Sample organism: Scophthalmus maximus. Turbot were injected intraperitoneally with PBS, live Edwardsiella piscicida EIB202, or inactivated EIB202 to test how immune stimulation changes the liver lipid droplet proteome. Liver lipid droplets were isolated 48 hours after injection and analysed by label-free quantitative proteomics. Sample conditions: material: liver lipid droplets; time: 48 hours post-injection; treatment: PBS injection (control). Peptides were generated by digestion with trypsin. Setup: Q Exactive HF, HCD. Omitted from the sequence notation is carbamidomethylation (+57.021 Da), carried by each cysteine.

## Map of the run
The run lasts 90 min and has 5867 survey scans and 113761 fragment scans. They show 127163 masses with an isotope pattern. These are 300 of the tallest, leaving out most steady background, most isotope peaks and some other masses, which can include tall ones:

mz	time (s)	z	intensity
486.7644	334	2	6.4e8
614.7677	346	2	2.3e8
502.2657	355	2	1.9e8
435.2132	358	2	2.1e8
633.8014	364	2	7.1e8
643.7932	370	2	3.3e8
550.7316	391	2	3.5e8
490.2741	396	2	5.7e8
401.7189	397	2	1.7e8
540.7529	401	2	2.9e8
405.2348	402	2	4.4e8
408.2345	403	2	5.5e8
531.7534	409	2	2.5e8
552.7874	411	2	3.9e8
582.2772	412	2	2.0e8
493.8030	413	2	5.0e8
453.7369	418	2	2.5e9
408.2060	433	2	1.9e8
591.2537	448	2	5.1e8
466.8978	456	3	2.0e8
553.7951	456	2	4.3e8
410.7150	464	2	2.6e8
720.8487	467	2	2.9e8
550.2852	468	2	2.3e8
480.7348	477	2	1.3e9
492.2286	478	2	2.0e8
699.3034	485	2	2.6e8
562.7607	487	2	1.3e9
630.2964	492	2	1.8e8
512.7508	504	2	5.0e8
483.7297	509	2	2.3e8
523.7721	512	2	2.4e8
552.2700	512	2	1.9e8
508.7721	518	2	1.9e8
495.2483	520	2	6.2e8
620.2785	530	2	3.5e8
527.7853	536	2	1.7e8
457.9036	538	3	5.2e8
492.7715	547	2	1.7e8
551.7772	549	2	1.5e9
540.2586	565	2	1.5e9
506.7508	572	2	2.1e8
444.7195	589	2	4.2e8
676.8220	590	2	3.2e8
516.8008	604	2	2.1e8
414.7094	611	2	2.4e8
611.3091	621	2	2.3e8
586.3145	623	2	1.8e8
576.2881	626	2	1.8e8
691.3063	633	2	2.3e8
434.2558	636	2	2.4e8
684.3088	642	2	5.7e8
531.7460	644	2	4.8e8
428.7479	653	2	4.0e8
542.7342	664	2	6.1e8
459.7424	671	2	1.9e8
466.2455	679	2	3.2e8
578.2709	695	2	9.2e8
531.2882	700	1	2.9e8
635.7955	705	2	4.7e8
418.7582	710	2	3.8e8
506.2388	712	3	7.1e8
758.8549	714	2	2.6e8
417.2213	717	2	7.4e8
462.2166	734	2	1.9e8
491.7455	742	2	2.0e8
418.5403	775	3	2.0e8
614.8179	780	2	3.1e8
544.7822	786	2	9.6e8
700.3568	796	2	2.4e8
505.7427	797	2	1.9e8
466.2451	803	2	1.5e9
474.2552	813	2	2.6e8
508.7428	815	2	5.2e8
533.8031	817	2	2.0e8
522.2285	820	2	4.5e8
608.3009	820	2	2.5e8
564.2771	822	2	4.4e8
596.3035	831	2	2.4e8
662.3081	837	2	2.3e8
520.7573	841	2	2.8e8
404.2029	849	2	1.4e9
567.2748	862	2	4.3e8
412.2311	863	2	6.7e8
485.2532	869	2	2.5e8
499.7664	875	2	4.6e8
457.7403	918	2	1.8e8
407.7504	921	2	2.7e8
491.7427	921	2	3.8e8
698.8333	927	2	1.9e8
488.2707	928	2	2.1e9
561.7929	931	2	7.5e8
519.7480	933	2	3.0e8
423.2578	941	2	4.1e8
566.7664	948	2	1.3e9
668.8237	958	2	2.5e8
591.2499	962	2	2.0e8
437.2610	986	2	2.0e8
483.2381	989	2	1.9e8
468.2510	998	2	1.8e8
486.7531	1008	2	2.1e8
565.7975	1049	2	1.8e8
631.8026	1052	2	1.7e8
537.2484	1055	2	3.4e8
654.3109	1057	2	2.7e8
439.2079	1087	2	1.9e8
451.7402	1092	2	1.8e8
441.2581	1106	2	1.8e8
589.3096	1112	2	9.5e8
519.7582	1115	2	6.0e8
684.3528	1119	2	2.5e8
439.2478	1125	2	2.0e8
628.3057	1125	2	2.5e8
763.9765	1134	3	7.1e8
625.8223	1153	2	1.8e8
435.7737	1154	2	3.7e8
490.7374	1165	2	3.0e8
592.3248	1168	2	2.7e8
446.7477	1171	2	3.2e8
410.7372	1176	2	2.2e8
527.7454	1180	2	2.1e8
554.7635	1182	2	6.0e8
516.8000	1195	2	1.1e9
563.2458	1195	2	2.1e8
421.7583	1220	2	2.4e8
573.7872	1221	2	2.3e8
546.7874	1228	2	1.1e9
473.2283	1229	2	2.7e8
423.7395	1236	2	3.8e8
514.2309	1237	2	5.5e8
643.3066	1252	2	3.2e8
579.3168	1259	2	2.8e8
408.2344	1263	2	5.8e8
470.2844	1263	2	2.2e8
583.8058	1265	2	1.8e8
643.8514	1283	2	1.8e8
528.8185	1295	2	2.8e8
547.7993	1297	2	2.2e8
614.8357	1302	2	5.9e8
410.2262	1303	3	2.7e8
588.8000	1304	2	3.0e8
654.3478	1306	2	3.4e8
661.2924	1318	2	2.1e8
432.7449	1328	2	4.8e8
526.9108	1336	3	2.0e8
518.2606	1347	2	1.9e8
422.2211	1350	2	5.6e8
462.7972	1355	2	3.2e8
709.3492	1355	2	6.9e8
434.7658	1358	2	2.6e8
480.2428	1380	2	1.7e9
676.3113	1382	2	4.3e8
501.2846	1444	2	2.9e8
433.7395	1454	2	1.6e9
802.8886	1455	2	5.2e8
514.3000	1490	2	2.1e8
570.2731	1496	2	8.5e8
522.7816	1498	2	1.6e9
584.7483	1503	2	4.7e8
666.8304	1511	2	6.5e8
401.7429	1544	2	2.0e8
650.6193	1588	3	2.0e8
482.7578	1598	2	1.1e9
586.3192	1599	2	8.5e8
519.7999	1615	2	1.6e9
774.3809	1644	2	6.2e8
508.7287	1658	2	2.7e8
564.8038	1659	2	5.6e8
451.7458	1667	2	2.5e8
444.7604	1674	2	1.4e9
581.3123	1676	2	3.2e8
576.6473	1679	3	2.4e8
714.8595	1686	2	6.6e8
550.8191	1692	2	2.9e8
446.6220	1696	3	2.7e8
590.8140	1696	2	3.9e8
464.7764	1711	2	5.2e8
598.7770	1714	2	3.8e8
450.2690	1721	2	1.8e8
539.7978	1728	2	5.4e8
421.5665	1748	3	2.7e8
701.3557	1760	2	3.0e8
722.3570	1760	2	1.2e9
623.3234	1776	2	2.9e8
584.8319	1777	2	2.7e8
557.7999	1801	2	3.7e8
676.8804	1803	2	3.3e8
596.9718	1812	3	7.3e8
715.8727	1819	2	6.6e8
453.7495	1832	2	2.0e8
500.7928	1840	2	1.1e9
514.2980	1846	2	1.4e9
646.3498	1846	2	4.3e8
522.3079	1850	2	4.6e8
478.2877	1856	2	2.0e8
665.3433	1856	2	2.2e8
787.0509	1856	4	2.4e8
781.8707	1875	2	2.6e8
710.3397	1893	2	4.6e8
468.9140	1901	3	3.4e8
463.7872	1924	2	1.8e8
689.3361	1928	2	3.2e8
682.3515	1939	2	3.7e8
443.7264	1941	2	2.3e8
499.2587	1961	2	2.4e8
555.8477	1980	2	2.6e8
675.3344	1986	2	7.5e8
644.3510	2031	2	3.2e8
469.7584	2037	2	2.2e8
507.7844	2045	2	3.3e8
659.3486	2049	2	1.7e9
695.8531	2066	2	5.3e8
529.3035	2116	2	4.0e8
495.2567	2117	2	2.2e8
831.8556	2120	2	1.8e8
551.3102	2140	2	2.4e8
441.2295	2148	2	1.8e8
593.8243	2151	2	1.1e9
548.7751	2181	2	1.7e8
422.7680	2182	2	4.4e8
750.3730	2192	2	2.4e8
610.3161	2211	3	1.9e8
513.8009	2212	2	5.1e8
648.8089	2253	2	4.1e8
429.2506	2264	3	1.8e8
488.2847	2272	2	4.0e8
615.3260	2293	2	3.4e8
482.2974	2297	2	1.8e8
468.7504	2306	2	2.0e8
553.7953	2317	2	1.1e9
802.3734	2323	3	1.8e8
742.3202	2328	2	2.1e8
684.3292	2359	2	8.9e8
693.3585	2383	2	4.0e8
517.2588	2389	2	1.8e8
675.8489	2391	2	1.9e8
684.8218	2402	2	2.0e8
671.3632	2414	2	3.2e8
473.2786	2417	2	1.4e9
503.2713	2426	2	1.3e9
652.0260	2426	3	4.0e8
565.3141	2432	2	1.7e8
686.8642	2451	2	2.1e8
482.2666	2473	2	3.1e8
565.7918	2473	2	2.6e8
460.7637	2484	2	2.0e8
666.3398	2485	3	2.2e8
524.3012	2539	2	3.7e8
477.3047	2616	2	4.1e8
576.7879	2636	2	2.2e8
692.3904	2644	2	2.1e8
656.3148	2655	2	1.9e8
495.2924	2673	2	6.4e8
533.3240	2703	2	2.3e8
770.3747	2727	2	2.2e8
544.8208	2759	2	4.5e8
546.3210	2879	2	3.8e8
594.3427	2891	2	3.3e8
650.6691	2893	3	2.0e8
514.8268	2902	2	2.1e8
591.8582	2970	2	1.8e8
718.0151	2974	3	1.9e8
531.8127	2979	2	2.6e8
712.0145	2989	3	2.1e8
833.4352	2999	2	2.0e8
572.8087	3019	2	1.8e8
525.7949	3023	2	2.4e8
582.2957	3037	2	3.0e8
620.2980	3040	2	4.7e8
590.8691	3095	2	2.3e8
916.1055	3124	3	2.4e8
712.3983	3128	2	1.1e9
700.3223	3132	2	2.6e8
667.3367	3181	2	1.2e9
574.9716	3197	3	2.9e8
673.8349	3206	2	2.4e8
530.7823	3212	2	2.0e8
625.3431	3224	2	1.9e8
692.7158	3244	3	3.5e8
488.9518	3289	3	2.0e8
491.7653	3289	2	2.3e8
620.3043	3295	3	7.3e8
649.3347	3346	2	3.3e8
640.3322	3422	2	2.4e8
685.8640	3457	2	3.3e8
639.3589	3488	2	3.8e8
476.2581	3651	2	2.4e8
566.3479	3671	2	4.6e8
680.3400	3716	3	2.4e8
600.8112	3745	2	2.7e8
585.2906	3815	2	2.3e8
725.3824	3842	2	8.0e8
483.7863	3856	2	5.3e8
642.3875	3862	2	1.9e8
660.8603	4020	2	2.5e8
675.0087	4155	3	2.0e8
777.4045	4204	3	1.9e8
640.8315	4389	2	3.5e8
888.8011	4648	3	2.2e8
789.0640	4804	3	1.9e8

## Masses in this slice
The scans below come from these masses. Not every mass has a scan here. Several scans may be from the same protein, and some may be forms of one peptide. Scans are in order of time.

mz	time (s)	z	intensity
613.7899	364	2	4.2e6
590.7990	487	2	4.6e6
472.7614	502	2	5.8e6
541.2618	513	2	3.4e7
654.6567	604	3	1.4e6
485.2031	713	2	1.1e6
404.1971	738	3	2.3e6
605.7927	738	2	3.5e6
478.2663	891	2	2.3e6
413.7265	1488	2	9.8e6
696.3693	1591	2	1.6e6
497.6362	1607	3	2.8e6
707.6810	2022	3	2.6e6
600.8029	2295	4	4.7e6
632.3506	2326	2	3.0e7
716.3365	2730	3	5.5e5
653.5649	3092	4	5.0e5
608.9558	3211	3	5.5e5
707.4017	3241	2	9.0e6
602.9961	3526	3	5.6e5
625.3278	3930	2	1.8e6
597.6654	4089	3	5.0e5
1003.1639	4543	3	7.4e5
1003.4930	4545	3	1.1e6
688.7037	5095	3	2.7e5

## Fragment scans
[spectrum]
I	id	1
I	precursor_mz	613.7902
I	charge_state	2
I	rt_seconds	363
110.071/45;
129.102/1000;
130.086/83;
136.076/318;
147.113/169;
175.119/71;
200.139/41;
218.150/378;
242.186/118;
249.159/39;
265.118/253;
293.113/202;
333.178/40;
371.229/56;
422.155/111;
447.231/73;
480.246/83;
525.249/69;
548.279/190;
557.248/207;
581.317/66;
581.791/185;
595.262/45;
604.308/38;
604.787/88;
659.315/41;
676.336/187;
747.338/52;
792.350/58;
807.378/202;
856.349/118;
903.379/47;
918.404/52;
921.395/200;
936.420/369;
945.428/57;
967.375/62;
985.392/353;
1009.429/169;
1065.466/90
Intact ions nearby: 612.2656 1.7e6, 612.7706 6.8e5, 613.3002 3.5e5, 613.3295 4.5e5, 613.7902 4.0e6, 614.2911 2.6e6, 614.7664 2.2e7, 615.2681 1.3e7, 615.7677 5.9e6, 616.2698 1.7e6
Fragment annotation: 147.11 (y1), 218.15 (y2), 333.18 (y3), 480.25 (y4), 856.35 (y7), 985.39 (y8), 557.25 (y9++), 242.19 (b2), 371.23 (b3), 747.34 (b6), 1009.43 (b8), 129.10 (y1-H2O), 130.09 (y1-NH3), 200.14 (y2-H2O), 792.35 (y7-CH4SO), 921.40 (y8-CH4SO), 967.38 (y8-H2O), 525.25 (y9-CH4SO++), 945.43 (b8-CH4SO), 581.79 (p-CH4SO++), 604.79 (p-H2O++)
Peptide: LKENM[+15.9949]DFDAK
Confidence: 99%
Close rivals: -
Source protein: long-chain-fatty-acid--CoA ligase (LOC118302352, A0A8D3AT93)
Apparently also in the isolation window: YEEMQTSANR (2+), giving 175.12 (y1), 293.11 (b2), 422.16 (b3), 447.23 (y4), 548.28 (y5), 676.34 (y6), 807.38 (y7), 936.42 (y8), 1065.47 (y9)

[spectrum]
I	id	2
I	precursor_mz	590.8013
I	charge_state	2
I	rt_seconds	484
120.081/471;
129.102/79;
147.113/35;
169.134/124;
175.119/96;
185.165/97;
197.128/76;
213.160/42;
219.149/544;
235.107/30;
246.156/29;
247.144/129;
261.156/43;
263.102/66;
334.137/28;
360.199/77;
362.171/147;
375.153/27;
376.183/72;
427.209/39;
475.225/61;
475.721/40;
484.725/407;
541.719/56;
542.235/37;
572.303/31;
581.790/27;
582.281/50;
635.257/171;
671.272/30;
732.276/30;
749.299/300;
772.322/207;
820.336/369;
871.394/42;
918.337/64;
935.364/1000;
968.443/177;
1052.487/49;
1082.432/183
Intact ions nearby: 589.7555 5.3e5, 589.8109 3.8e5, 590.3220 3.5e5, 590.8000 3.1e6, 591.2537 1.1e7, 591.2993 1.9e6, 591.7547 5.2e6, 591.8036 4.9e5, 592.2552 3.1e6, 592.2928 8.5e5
Fragment annotation: 175.12 (y1), 427.21 (y3), 542.24 (y4), 671.27 (y5), 772.32 (y6), 871.39 (y7), 968.44 (y8), 484.73 (y8++), 213.16 (b2), 475.72 (y8-H2O++), 185.17 (a2)
Peptide: LVPVTEDHDR
Confidence: 90%
Close rivals: -

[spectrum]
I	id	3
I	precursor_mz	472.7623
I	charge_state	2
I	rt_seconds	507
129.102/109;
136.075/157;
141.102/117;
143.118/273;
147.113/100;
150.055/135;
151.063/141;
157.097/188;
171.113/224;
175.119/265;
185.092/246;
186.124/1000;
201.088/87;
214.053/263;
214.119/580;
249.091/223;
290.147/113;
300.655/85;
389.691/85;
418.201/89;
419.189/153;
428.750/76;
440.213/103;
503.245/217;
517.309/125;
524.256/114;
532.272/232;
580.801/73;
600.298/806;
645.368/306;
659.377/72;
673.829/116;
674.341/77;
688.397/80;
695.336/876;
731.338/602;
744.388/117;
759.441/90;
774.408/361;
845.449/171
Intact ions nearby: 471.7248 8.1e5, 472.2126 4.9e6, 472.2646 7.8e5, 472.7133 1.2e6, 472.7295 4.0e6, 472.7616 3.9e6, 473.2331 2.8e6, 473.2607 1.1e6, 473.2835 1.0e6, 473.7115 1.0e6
Fragment annotation: 175.12 (y1), 517.31 (y5), 645.37 (y7), 774.41 (y8), 845.45 (y9), 171.11 (b2), 143.12 (a2)
Peptide: VAEGASAALR
Confidence: 99%
Close rivals: -
Source protein: Carboxypeptidase B (F2P81_019136, A0A2U9CWR9)

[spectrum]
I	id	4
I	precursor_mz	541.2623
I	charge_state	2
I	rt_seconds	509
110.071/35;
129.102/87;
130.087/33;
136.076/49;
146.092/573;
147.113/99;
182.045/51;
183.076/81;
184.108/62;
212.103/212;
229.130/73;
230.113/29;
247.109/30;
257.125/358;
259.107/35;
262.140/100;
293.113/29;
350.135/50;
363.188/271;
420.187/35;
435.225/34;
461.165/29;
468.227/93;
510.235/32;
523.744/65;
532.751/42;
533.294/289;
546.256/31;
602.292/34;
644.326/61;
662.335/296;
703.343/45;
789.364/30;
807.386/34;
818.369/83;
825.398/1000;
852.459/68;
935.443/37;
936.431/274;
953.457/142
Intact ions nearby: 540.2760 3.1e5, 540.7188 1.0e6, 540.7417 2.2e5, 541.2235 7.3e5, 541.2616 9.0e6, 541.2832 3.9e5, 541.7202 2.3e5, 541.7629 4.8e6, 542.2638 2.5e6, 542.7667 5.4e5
Fragment annotation: none
Peptide: not identified

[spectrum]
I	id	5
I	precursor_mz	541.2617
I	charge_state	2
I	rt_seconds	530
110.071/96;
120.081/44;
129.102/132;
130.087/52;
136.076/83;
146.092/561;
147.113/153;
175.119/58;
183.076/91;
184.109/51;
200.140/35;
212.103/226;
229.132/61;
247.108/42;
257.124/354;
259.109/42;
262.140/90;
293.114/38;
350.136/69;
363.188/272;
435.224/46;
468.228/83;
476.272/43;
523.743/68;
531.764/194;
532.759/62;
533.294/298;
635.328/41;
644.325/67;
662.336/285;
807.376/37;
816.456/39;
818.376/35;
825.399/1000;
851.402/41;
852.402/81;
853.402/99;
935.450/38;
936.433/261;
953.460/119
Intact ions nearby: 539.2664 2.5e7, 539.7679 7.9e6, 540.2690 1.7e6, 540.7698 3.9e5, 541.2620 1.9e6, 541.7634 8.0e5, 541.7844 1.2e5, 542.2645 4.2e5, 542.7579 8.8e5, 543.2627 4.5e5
Fragment annotation: 175.12 (y1), 363.19 (y3), 476.27 (y4), 662.34 (y5), 825.40 (y6), 953.46 (y8), 257.12 (b3), 936.43 (y8-NH3), 229.13 (a3), 532.76 (p-NH3++), 136.08 (imm. Y)
Peptide: QGAYWIMGR
Confidence: 65%
Close rivals: -
Source protein: Acyl-CoA synthetase family member 3 mitochondrial (F2P81_004442, A0A6A4TD15), if the peptide is right

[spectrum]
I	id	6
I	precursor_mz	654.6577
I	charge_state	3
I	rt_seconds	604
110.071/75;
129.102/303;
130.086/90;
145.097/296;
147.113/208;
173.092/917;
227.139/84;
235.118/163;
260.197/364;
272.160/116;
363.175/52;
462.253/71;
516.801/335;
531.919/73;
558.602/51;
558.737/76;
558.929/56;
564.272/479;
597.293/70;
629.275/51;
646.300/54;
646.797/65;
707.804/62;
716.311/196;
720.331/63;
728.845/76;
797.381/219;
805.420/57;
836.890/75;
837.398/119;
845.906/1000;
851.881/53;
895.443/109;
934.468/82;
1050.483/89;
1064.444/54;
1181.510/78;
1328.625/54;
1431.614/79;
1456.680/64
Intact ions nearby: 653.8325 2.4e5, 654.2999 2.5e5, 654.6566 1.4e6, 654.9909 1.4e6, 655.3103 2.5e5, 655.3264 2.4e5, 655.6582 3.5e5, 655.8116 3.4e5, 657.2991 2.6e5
Fragment annotation: 147.11 (y1), 260.20 (y2), 462.25 (y4), 805.42 (y7), 934.47 (y8), 1328.63 (y11), 1456.68 (y12), 728.85 (y12++), 797.38 (y13++), 845.91 (y14++), 564.27 (y14+++), 895.44 (y15++), 597.29 (y15+++), 173.09 (b2), 272.16 (b3), 851.88 (b15++), 129.10 (y1-H2O), 130.09 (y1-NH3), 720.33 (y12-NH3++), 836.89 (y14-H2O++), 837.40 (y14-NH3++), 145.10 (a2), 235.12 (internal-PH), 363.18 (internal-PHQ), 629.28 (internal-PHQEH), 110.07 (imm. H)
Peptide: TAVPHQEHQEETISDLK
Confidence: 99%
Close rivals: -
Source protein: Putative solute carrier family 13 member 5-like (SMAX5B_018869, A0A2U9B6R9)

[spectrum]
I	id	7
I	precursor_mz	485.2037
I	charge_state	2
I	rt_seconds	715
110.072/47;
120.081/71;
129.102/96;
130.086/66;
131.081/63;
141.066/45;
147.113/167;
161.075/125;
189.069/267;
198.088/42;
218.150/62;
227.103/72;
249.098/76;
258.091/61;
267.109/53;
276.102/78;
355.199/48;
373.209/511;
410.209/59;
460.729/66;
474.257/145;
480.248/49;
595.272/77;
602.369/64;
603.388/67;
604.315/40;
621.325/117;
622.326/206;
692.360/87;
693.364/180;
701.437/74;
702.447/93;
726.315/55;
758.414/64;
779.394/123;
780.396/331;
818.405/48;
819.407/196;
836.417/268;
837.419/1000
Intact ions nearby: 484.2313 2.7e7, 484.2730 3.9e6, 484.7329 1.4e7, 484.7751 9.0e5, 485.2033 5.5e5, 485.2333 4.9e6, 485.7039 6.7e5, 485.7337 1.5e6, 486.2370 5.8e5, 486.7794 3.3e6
Relative to scan 1, the neutral mass is about 257.17 Da lighter. Shared peaks include that scan's y1, y2 and y4.
Fragment annotation: 147.11 (y1), 218.15 (y2), 480.25 (y4), 595.27 (y5), 726.32 (y6), 129.10 (y1-H2O), 130.09 (y1-NH3), 120.08 (imm. F)
Peptide: ENMDFDAK
Confidence: 90%
Close rivals: -
Source protein: long-chain-fatty-acid--CoA ligase (LOC118302352, A0A8D3AT93)
Apparently also in the isolation window: MGSAFTPEK (2+), giving 189.07 (b2), 276.10 (b3), 373.21 (y3), 474.26 (y4), 621.33 (y5), 692.36 (y6), 779.39 (y7), 836.42 (y8)

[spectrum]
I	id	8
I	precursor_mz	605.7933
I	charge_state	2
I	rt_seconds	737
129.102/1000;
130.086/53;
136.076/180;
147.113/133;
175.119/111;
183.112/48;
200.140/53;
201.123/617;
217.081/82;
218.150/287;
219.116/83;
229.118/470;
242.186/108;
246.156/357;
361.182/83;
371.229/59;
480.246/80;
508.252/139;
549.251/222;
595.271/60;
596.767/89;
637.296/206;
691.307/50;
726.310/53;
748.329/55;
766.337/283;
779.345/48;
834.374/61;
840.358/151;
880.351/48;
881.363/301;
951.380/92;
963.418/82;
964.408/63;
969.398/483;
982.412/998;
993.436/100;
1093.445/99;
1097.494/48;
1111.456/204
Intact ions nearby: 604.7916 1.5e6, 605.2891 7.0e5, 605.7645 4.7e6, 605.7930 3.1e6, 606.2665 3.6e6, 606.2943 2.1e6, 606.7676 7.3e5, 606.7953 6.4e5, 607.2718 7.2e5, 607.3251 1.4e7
Against scan 1, the neutral mass is about 15.99 Da lighter. Recurring here: that scan's b2, b3, y1, y2 and y4. Shifted by that mass, divided by the ion's charge: that scan's b8 to 993.44, y7 to 840.36, y8 to 969.40, y9++ to 549.25.
Fragment annotation: 147.11 (y1), 218.15 (y2), 480.25 (y4), 595.27 (y5), 726.31 (y6), 840.36 (y7), 969.40 (y8), 1097.49 (y9), 549.25 (y9++), 242.19 (b2), 371.23 (b3), 993.44 (b8), 129.10 (y1-H2O), 130.09 (y1-NH3), 200.14 (y2-H2O), 201.12 (y2-NH3), 951.38 (y8-H2O)
Peptide: LKENMDFDAK
Confidence: 99%
Close rivals: -
Source protein: long-chain-fatty-acid--CoA ligase (LOC118302352, A0A8D3AT93)

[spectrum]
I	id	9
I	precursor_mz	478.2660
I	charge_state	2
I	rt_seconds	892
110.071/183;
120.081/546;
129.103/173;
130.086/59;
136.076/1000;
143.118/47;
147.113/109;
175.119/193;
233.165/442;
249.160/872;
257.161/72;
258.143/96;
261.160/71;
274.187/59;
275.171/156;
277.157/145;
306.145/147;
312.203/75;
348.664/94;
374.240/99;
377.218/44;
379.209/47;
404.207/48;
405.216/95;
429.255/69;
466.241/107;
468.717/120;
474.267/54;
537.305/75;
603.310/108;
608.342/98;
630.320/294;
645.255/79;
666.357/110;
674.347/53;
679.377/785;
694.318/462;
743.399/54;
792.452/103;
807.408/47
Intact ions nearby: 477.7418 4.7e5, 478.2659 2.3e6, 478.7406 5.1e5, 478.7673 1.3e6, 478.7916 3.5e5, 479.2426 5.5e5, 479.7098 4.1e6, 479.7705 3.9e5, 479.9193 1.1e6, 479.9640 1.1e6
Fragment annotation: 147.11 (y1), 275.17 (y2), 374.24 (y3), 537.31 (y4), 608.34 (y5), 679.38 (y6), 792.45 (y7), 277.16 (b2), 129.10 (y1-H2O), 130.09 (y1-NH3), 257.16 (y2-H2O), 258.14 (y2-NH3), 249.16 (a2), 306.15 (internal-AAY), 405.22 (internal-AAYV), 136.08 (imm. Y)
Peptide: YIAAYVQK
Confidence: 99%
Close rivals: -
Source protein: Carboxypeptidase B (F2P81_019136, A0A2U9CWR9)

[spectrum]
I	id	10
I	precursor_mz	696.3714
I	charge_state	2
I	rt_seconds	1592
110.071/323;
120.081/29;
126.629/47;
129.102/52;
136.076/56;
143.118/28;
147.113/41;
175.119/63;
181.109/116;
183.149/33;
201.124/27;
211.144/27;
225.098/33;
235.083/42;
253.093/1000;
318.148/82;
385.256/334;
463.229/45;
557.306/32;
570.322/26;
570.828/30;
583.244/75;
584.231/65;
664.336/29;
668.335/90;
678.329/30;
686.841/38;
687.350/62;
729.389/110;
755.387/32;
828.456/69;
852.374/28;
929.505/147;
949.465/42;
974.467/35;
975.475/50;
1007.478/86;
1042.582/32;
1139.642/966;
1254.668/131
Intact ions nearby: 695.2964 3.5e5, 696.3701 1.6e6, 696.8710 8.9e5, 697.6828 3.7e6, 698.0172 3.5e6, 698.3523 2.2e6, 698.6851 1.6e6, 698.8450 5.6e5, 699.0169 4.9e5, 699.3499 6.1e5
Fragment annotation: 175.12 (y1), 385.26 (y3), 557.31 (y5), 729.39 (y7), 828.46 (y8), 929.51 (y9), 1042.58 (y10), 1139.64 (y11), 570.32 (y11++), 1254.67 (y12), 253.09 (b2), 463.23 (b4), 1007.48 (b10), 235.08 (b2-H2O), 225.10 (a2), 183.15 (internal-PI-CO), 201.12 (internal-TV), 211.14 (internal-PI), 110.07 (imm. H), 570.83 (y11++ isotope)
Peptide: HDPITVTAGDPLR
Confidence: 99%
Close rivals: -
Source protein: Ig-like domain-containing protein (F2P81_009978, A0A6A4T1H1)

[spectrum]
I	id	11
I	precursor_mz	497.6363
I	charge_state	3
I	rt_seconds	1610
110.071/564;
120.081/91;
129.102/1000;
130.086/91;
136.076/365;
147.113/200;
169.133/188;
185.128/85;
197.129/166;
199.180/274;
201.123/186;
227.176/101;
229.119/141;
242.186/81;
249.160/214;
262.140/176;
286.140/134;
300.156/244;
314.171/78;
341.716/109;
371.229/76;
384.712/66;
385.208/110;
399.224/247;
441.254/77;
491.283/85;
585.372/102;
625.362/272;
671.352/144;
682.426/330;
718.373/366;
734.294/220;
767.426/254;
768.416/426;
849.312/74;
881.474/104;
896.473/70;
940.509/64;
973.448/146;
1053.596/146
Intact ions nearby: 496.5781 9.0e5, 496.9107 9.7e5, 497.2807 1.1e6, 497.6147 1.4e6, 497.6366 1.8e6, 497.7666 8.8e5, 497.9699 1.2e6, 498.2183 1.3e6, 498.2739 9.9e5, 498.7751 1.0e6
Fragment annotation: 147.11 (y1), 940.51 (y8), 1053.60 (y9), 625.36 (y11++), 242.19 (b2), 129.10 (y1-H2O), 130.09 (y1-NH3), 110.07 (imm. H)
Peptide: LKPVLDEHVTVIK
Confidence: 90%
Close rivals: -
Source protein: Carboxypeptidase B (F2P81_019136, A0A2U9CWR9)

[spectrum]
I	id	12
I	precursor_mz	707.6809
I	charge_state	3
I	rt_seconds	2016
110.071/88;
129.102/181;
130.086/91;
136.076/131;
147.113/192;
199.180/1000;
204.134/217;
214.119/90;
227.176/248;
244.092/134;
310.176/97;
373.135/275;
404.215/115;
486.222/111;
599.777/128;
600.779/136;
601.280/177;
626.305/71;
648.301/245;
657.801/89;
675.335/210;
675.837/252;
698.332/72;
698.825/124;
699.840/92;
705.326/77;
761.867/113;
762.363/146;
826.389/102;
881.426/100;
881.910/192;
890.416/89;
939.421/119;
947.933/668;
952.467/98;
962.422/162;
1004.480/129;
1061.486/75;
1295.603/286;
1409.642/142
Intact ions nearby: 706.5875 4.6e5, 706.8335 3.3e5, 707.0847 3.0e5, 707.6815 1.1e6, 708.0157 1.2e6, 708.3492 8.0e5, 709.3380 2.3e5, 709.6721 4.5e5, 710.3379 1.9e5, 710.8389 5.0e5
Fragment annotation: 147.11 (y1), 204.13 (y2), 404.22 (y4), 962.42 (y8), 1061.49 (y9), 599.78 (y10++), 1295.60 (y11), 648.30 (y11++), 1409.64 (y12), 705.33 (y12++), 761.87 (y13++), 826.39 (y14++), 890.42 (y15++), 947.93 (y16++), 1004.48 (y17++), 227.18 (b2), 129.10 (y1-H2O), 130.09 (y1-NH3), 881.91 (y15-NH3++), 939.42 (y16-NH3++), 199.18 (a2), 244.09 (internal-DQ), 373.14 (internal-DQE), 486.22 (internal-IDQE), 110.07 (imm. H), 762.36 (y13++ isotope)
Peptide: IIDQEINPHVDQWEAEGK
Confidence: 99%
Close rivals: -
Source protein: Putative acyl-CoA dehydrogenase 6 (SMAX5B_009598, A0A2U9CZ83)

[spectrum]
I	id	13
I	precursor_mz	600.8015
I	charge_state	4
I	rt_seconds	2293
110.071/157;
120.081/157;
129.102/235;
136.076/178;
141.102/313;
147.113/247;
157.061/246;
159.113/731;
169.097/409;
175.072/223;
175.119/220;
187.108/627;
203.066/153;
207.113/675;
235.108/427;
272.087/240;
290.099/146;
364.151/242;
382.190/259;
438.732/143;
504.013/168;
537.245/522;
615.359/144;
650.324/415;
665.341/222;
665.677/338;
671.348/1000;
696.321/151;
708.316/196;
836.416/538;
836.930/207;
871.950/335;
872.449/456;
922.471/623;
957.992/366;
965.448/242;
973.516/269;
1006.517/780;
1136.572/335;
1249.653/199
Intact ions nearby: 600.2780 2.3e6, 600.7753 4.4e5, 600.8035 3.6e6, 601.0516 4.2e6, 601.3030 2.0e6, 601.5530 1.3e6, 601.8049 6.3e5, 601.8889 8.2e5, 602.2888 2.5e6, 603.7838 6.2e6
Fragment annotation: 147.11 (y1), 615.36 (y5), 872.45 (y7), 973.52 (y8), 1136.57 (y9), 1249.65 (y10), 836.42 (y14++), 871.95 (y15++), 922.47 (y16++), 957.99 (y17++), 1006.52 (y18++), 671.35 (y18+++), 187.11 (b2), 129.10 (y1-H2O), 169.10 (b2-H2O), 159.11 (a2), 157.06 (internal-SS-H2O), 175.07 (internal-SS), 203.07 (internal-SD), 272.09 (internal-SSD-H2O), 290.10 (internal-SSD), 110.07 (imm. H), 120.08 (imm. F), 136.08 (imm. Y)
Peptide: VSSDPATAGDHLIYTQEHFALK
Confidence: 99%
Close rivals: -
Source protein: Putative acyl-CoA dehydrogenase 6 (SMAX5B_009598, A0A2U9CZ83)
Apparently also in the isolation window: SFEWLSQM[+15.9949]R (2+), giving 175.12 (y1), 235.11 (b2), 364.15 (b3), 537.25 (y4), 650.32 (y5), 965.45 (y7)

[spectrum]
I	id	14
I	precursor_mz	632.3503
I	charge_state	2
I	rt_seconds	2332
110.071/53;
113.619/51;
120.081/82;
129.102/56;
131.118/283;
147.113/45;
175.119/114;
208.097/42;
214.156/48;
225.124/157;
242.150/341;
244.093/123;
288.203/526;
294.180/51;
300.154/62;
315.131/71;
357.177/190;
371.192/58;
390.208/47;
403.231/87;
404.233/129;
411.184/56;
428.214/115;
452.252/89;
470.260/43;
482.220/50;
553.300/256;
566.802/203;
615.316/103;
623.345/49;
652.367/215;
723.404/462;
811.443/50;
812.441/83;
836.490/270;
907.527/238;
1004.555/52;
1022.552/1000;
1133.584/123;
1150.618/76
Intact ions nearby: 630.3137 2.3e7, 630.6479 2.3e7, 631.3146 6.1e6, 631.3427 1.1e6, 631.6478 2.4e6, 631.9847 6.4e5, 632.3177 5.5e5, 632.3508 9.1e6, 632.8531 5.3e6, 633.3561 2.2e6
Fragment annotation: 147.11 (y1), 294.18 (y2), 452.25 (y4), 553.30 (y5), 652.37 (y6), 723.40 (y7), 836.49 (y8), 907.53 (y9), 1022.55 (y10), 1150.62 (y11), 242.15 (b2), 357.18 (b3), 428.21 (b4), 129.10 (y1-H2O), 1133.58 (y11-NH3), 566.80 (y11-H2O++), 225.12 (b2-NH3), 411.18 (b4-NH3), 214.16 (a2), 623.35 (p-H2O++), 244.09 (internal-QD), 300.15 (internal-DAL), 315.13 (internal-QDA), 371.19 (internal-DALA), 120.08 (imm. F)
Peptide: IQDALAVTGTFK
Confidence: 99%
Close rivals: -
Source protein: long-chain-fatty-acid--CoA ligase (LOC118302352, A0A8D3AT93)

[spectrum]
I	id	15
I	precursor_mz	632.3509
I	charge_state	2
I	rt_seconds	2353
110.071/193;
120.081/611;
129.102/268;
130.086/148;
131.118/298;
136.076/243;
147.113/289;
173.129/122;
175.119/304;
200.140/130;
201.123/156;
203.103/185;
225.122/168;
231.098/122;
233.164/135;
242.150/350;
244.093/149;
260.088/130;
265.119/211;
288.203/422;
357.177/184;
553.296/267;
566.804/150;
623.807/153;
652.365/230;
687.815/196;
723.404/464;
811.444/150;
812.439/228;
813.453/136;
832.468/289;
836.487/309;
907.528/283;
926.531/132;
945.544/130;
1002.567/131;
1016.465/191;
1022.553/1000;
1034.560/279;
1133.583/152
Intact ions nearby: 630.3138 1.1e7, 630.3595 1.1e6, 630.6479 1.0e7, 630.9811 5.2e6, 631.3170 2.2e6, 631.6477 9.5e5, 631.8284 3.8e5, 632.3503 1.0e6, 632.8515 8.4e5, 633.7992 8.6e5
The same precursor as scan 14 and at about the same time. The peaks in common include that scan's b3, y1, y5, y6, y7, y8, y9 and y10.
Fragment annotation: 147.11 (y1), 553.30 (y5), 652.37 (y6), 723.40 (y7), 836.49 (y8), 907.53 (y9), 1022.55 (y10), 242.15 (b2), 357.18 (b3), 129.10 (y1-H2O), 130.09 (y1-NH3), 1133.58 (y11-NH3), 566.80 (y11-H2O++), 225.12 (b2-NH3), 173.13 (internal-VT-CO), 201.12 (internal-VT), 244.09 (internal-QD), 120.08 (imm. F)
Peptide: IQDALAVTGTFK
Confidence: 99%
Close rivals: -
Source protein: long-chain-fatty-acid--CoA ligase (LOC118302352, A0A8D3AT93)

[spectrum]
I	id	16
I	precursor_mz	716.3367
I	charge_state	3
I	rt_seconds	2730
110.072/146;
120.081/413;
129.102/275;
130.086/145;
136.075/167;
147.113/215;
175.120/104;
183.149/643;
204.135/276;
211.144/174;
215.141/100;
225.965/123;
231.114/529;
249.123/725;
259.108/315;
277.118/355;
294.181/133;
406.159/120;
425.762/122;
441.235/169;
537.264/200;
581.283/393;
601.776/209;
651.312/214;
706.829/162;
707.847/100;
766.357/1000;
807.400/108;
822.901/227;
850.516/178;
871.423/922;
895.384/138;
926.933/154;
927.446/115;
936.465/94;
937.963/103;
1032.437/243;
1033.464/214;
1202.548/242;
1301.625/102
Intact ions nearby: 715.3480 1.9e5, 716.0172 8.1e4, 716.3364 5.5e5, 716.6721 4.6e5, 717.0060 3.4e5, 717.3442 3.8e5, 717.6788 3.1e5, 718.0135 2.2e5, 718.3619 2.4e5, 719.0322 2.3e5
Fragment annotation: 147.11 (y1), 204.14 (y2), 537.26 (y5), 895.38 (y8), 1032.44 (y9), 1202.55 (y11), 601.78 (y11++), 1301.63 (y12), 651.31 (y12++), 766.36 (y14++), 822.90 (y15++), 871.42 (y16++), 581.28 (y16+++), 277.12 (b2), 406.16 (b3), 129.10 (y1-H2O), 130.09 (y1-NH3), 706.83 (y13-H2O++), 926.93 (y17-H2O++), 259.11 (b2-H2O), 927.45 (b8-H2O), 249.12 (a2), 183.15 (internal-PI-CO), 211.14 (internal-PI), 215.14 (internal-IT), 441.24 (internal-EPIT), 110.07 (imm. H), 120.08 (imm. F)
Peptide: EFEPITEVGIHQDDFGEGK
Confidence: 99%
Close rivals: -
Source protein: Elongator complex protein 1 (elp1, A0A2U9C4V4)

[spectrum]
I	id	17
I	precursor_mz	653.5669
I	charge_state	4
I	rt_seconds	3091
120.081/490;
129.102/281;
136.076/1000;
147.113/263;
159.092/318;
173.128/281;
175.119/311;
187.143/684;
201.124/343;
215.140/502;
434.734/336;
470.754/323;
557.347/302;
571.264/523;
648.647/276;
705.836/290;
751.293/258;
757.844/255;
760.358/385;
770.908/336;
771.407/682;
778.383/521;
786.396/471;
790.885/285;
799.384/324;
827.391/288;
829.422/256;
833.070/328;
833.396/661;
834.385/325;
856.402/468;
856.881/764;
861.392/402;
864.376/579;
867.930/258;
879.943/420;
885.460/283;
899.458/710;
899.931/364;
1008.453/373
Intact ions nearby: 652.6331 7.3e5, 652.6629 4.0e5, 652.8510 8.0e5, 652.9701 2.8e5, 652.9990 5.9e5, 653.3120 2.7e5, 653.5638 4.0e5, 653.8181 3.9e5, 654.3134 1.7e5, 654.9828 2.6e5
Fragment annotation: 175.12 (y1), 861.39 (y7), 1008.45 (y8), 856.40 (y14++), 571.26 (y14+++), 799.38 (y20+++), 833.07 (y21+++), 215.14 (b2), 786.40 (b7), 187.14 (a2), 120.08 (imm. F), 136.08 (imm. Y)
Peptide: ITGM[+15.9949]RPNIPTLDNYFTHFDGER as its M+1 isotope
Confidence: 75%
Close rivals: ITGM[+15.9949]RPNIPTLDN[+0.9840]YFTHFDGER (5%)
The extra dalton could be deamidation or an isotope peak.
Source protein: Si:dkey-261l7.2 (si:dkey-261l7.2, A0A6A4RVP4), if the peptide is right

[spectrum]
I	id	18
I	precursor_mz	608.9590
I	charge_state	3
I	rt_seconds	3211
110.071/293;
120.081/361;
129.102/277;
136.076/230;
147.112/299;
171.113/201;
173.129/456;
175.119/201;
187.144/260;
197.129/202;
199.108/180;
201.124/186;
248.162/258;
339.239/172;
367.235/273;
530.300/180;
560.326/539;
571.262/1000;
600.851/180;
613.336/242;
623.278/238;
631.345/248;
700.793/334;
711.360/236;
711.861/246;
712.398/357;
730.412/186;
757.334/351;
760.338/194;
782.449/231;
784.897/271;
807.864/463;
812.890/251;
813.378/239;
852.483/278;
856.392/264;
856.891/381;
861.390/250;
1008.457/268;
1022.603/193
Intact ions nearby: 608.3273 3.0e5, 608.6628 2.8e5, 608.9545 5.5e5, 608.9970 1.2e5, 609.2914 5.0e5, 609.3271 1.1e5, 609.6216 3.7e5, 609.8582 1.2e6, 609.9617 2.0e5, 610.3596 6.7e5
Fragment annotation: 175.12 (y1), 623.28 (y5), 760.34 (y6), 861.39 (y7), 1008.46 (y8), 700.79 (y11++), 757.33 (y12++), 807.86 (y13++), 856.39 (y14++), 571.26 (y14+++), 110.07 (imm. H), 120.08 (imm. F), 136.08 (imm. Y), 856.89 (y14++ isotope)
Peptide: IPTLDNYFTHFDGER
Confidence: 99%
Close rivals: -
Source protein: Si:dkey-261l7.2 (si:dkey-261l7.2, A0A6A4RVP4)

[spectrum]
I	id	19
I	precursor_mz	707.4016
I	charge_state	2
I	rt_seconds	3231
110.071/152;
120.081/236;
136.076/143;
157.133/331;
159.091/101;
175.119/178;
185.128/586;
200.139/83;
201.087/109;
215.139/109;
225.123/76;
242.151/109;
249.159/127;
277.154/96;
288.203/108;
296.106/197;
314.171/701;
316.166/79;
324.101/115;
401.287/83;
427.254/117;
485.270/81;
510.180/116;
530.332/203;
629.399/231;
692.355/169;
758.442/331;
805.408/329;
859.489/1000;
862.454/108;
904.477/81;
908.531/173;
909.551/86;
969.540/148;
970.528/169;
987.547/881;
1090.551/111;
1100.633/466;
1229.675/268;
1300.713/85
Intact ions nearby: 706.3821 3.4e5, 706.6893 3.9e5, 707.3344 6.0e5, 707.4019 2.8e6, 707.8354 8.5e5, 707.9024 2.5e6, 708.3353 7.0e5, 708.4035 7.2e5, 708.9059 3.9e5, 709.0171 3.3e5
Fragment annotation: 175.12 (y1), 288.20 (y2), 401.29 (y3), 530.33 (y4), 629.40 (y5), 758.44 (y6), 859.49 (y7), 987.55 (y8), 1100.63 (y9), 1229.68 (y10), 1300.71 (y11), 185.13 (b2), 314.17 (b3), 427.25 (b4), 969.54 (y8-H2O), 970.53 (y8-NH3), 485.27 (y8-H2O++), 157.13 (a2), 201.09 (internal-AE), 242.15 (internal-LQ)
Peptide: LAELQTEVELLR
Confidence: 99%
Close rivals: -
Source protein: Putative acyl-CoA dehydrogenase 6 (SMAX5B_009598, A0A2U9CZ83)

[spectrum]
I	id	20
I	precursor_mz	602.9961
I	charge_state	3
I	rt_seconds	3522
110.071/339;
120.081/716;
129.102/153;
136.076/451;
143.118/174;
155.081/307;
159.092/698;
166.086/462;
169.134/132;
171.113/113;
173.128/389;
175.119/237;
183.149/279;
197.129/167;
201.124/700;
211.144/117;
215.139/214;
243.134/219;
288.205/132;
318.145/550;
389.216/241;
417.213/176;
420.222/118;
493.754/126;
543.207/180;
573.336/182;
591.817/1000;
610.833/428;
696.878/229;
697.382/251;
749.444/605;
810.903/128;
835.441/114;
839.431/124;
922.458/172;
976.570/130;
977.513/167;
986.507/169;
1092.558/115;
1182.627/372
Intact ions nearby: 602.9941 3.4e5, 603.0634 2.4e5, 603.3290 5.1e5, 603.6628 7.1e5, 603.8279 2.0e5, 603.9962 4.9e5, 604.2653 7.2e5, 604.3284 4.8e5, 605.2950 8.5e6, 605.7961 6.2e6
Fragment annotation: 175.12 (y1), 749.44 (y7), 976.57 (y9), 610.83 (y11++), 201.12 (b2), 173.13 (a2), 110.07 (imm. H)
Peptide: SLICLPM[+15.9949]NLPGVHIAR
Confidence: 90%
Close rivals: -
Source protein: Putative acyl-CoA dehydrogenase 6 (SMAX5B_009598, A0A2U9CZ83)

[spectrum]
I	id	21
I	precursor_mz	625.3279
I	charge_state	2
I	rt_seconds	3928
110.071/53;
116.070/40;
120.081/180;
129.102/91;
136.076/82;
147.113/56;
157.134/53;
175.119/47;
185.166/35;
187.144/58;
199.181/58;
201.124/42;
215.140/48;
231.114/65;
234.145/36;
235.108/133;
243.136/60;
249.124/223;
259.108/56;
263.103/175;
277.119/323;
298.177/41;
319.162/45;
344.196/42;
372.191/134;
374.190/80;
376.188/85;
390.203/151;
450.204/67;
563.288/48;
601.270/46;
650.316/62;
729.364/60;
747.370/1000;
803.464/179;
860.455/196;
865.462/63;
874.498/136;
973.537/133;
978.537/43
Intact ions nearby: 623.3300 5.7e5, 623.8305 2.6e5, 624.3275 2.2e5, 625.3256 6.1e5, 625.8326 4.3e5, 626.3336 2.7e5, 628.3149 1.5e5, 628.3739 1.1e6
Fragment annotation: 147.11 (y1), 319.16 (y3), 450.20 (y4), 563.29 (y5), 650.32 (y6), 747.37 (y7), 374.19 (y7++), 860.46 (y8), 973.54 (y9), 277.12 (b2), 390.20 (b3), 129.10 (y1-H2O), 729.36 (y7-H2O), 259.11 (b2-H2O), 372.19 (b3-H2O), 249.12 (a2), 201.12 (internal-SI), 298.18 (internal-LPS), 601.27 (internal-PSIMGD), 120.08 (imm. F)
Peptide: EFLLPSIMGDK
Confidence: 99%
Close rivals: -
Source protein: Putative acyl-CoA dehydrogenase 6 (SMAX5B_009598, A0A2U9CZ83)

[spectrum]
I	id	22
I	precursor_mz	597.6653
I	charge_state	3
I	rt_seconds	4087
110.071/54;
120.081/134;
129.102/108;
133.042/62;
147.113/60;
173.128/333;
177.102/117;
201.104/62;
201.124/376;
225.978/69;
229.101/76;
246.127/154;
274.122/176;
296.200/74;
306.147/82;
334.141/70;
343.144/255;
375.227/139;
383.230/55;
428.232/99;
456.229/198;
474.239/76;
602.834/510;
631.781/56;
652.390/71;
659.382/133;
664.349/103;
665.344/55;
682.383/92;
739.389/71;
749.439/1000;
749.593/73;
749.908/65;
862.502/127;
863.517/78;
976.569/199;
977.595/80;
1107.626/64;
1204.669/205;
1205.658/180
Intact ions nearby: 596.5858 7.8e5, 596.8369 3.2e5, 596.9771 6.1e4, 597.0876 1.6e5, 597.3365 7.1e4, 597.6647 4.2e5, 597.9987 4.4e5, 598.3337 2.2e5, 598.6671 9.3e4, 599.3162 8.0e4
Relative to scan 20, this peptide measures about 15.99 Da lighter. Recurring here: that scan's b2, y7 and y9. Moved by the same mass, divided by the ion's charge: scan 20's y11++ to 602.83.
Fragment annotation: 652.39 (y6), 749.44 (y7), 375.23 (y7++), 976.57 (y9), 1107.63 (y10), 1204.67 (y11), 602.83 (y11++), 659.38 (y12++), 739.39 (y13++), 201.12 (b2), 474.24 (b4), 296.20 (b3-H2O), 456.23 (b4-H2O), 173.13 (a2), 201.10 (internal-PM-CO), 229.10 (internal-PM), 246.13 (internal-IC-CO), 274.12 (internal-IC), 343.14 (internal-PMN), 110.07 (imm. H), 133.04 (imm. C(cam))
Peptide: SLICLPMNLPGVHIAR
Confidence: 99%
Close rivals: -
Source protein: Putative acyl-CoA dehydrogenase 6 (SMAX5B_009598, A0A2U9CZ83)

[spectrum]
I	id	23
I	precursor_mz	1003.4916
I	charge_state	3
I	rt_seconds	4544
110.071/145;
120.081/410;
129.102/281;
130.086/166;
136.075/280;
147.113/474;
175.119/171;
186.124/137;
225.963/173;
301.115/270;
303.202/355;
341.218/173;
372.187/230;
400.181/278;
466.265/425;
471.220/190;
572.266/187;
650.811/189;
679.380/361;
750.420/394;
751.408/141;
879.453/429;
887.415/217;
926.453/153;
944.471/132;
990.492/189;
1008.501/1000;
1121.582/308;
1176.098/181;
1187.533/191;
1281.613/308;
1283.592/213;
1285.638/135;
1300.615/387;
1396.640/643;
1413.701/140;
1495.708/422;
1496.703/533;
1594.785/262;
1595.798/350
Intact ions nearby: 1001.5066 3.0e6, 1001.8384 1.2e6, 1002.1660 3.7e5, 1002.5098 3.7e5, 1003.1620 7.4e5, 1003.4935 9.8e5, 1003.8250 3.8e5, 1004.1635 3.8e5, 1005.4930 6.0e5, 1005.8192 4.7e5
Fragment annotation: 147.11 (y1), 303.20 (y3), 466.27 (y4), 679.38 (y6), 750.42 (y7), 879.45 (y8), 1008.50 (y9), 1121.58 (y10), 1281.61 (y11), 1396.64 (y12), 1495.71 (y13), 1594.79 (y14), 301.12 (b3), 400.18 (b4), 471.22 (b5), 572.27 (b6), 887.42 (b9), 1187.53 (b12), 1300.62 (b13), 1413.70 (b14), 129.10 (y1-H2O), 130.09 (y1-NH3), 990.49 (y9-H2O), 1283.59 (b13-NH3), 372.19 (a4), 341.22 (internal-NLL), 136.08 (imm. Y), 1496.70 (y13 isotope), 1595.80 (y14 isotope)
Peptide: GENVATSEVADNLLVVDCIEEANVYGVK as its M+1 isotope
Confidence: 99%
Close rivals: -
Source protein: long-chain-fatty-acid--CoA ligase (LOC118302352, A0A8D3AT93)

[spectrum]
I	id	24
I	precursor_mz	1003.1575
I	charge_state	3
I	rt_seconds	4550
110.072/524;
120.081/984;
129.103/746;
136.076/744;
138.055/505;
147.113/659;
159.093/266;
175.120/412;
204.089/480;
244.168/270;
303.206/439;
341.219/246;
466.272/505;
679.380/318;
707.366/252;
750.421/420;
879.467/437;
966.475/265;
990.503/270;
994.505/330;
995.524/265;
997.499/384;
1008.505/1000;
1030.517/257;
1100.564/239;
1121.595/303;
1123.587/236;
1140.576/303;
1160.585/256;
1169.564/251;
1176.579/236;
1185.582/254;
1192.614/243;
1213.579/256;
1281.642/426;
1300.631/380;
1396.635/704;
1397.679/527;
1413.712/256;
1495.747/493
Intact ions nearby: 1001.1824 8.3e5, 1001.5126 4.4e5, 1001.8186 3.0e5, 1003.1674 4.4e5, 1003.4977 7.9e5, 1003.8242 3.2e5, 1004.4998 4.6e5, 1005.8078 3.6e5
Fragment annotation: 147.11 (y1), 303.21 (y3), 466.27 (y4), 679.38 (y6), 750.42 (y7), 879.47 (y8), 1008.51 (y9), 1121.60 (y10), 1281.64 (y11), 1396.64 (y12), 1300.63 (b13), 1413.71 (b14), 129.10 (y1-H2O), 990.50 (y9-H2O), 1495.75 (b15-NH3), 997.50 (p-NH3+++), 341.22 (internal-NLL), 136.08 (imm. Y)
Peptide: GENVATSEVADNLLVVDCIEEANVYGVK
Confidence: 90%
Close rivals: -
Source protein: long-chain-fatty-acid--CoA ligase (LOC118302352, A0A8D3AT93)

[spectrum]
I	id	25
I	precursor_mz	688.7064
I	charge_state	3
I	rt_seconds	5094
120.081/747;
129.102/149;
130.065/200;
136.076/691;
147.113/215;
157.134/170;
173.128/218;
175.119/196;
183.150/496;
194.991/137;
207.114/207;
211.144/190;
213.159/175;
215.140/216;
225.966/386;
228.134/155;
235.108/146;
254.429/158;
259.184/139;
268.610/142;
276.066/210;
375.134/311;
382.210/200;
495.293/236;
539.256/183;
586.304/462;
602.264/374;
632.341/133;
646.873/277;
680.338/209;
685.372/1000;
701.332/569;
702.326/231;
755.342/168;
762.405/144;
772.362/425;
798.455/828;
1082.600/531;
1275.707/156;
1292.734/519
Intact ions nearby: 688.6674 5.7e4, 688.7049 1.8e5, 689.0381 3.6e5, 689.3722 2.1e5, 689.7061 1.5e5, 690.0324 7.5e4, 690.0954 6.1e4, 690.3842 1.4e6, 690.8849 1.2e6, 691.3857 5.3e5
Fragment annotation: 175.12 (y1), 586.30 (y4), 685.37 (y5), 798.46 (y6), 1082.60 (y9), 1292.73 (y11), 646.87 (y11++), 276.07 (b2), 375.13 (b3), 602.26 (b5), 701.33 (b6), 772.36 (b7), 1275.71 (y11-NH3), 755.34 (b7-NH3), 183.15 (internal-PI-CO), 211.14 (internal-PI), 213.16 (internal-VL), 228.13 (internal-LN), 382.21 (internal-NVAP), 495.29 (internal-PIGNL), 120.08 (imm. F), 136.08 (imm. Y)
Peptide: CDVLNVAPIGNLIVTFYR
Confidence: 99%
Close rivals: -
Source protein: Ig-like domain-containing protein (F2P81_009978, A0A6A4T1H1)

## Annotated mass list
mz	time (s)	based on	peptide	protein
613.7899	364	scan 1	LKENM[+15.9949]DFDAK	long-chain-fatty-acid--CoA ligase (A0A8D3AT93)
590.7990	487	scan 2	LVPVTEDHDR	-
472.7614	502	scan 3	VAEGASAALR	Carboxypeptidase B (A0A2U9CWR9)
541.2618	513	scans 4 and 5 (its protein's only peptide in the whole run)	QGAYWIMGR (uncertain)	Acyl-CoA synthetase family member 3 mitochondrial (A0A6A4TD15), if the peptide is right (rests on one peptide)
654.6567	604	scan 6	TAVPHQEHQEETISDLK	Putative solute carrier family 13 member 5-like (A0A2U9B6R9)
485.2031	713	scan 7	ENMDFDAK	long-chain-fatty-acid--CoA ligase (A0A8D3AT93)
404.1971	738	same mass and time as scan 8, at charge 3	LKENMDFDAK	long-chain-fatty-acid--CoA ligase (A0A8D3AT93)
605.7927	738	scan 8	LKENMDFDAK	long-chain-fatty-acid--CoA ligase (A0A8D3AT93)
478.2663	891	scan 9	YIAAYVQK	Carboxypeptidase B (A0A2U9CWR9)
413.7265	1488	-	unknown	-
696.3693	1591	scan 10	HDPITVTAGDPLR	Ig-like domain-containing protein (A0A6A4T1H1)
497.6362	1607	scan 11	LKPVLDEHVTVIK	Carboxypeptidase B (A0A2U9CWR9)
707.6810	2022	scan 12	IIDQEINPHVDQWEAEGK	Putative acyl-CoA dehydrogenase 6 (A0A2U9CZ83)
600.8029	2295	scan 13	VSSDPATAGDHLIYTQEHFALK	Putative acyl-CoA dehydrogenase 6 (A0A2U9CZ83)
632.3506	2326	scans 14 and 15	IQDALAVTGTFK	long-chain-fatty-acid--CoA ligase (A0A8D3AT93)
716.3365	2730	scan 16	EFEPITEVGIHQDDFGEGK	elp1
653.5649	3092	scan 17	ITGM[+15.9949]RPNIPTLDNYFTHFDGER as its M+1 isotope (uncertain)	si:dkey-261l7.2, if the peptide is right
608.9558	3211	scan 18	IPTLDNYFTHFDGER	si:dkey-261l7.2
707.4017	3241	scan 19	LAELQTEVELLR	Putative acyl-CoA dehydrogenase 6 (A0A2U9CZ83)
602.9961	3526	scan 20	SLICLPM[+15.9949]NLPGVHIAR	Putative acyl-CoA dehydrogenase 6 (A0A2U9CZ83)
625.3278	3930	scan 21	EFLLPSIMGDK	Putative acyl-CoA dehydrogenase 6 (A0A2U9CZ83)
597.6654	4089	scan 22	SLICLPMNLPGVHIAR	Putative acyl-CoA dehydrogenase 6 (A0A2U9CZ83)
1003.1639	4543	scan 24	GENVATSEVADNLLVVDCIEEANVYGVK	long-chain-fatty-acid--CoA ligase (A0A8D3AT93)
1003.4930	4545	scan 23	GENVATSEVADNLLVVDCIEEANVYGVK as its M+1 isotope	long-chain-fatty-acid--CoA ligase (A0A8D3AT93)
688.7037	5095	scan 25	CDVLNVAPIGNLIVTFYR	Ig-like domain-containing protein (A0A6A4T1H1)

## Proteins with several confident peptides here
- Scans 1, 7, 8, 14, 15, 23 and 24: 4 peptides of long-chain-fatty-acid--CoA ligase (LOC118302352, A0A8D3AT93). These scans cover residues 493-520, 535-544 and 565-576 of its 623 residues.
- Scans 3, 9 and 11: 3 peptides of Carboxypeptidase B (F2P81_019136, A0A2U9CWR9). These scans cover residues 28-40, 329-338 and 406-413 of its 416 residues.
- Scans 10 and 25: 2 peptides of Ig-like domain-containing protein (F2P81_009978, A0A6A4T1H1). These scans cover residues 144-161 and 239-251 of its 382 residues.
- Scans 12, 13, 19, 20, 21 and 22: 5 peptides of Putative acyl-CoA dehydrogenase 6 (SMAX5B_009598, A0A2U9CZ83). These scans cover residues 35-56, 62-79, 154-164, 227-242 and 330-341 of its 428 residues.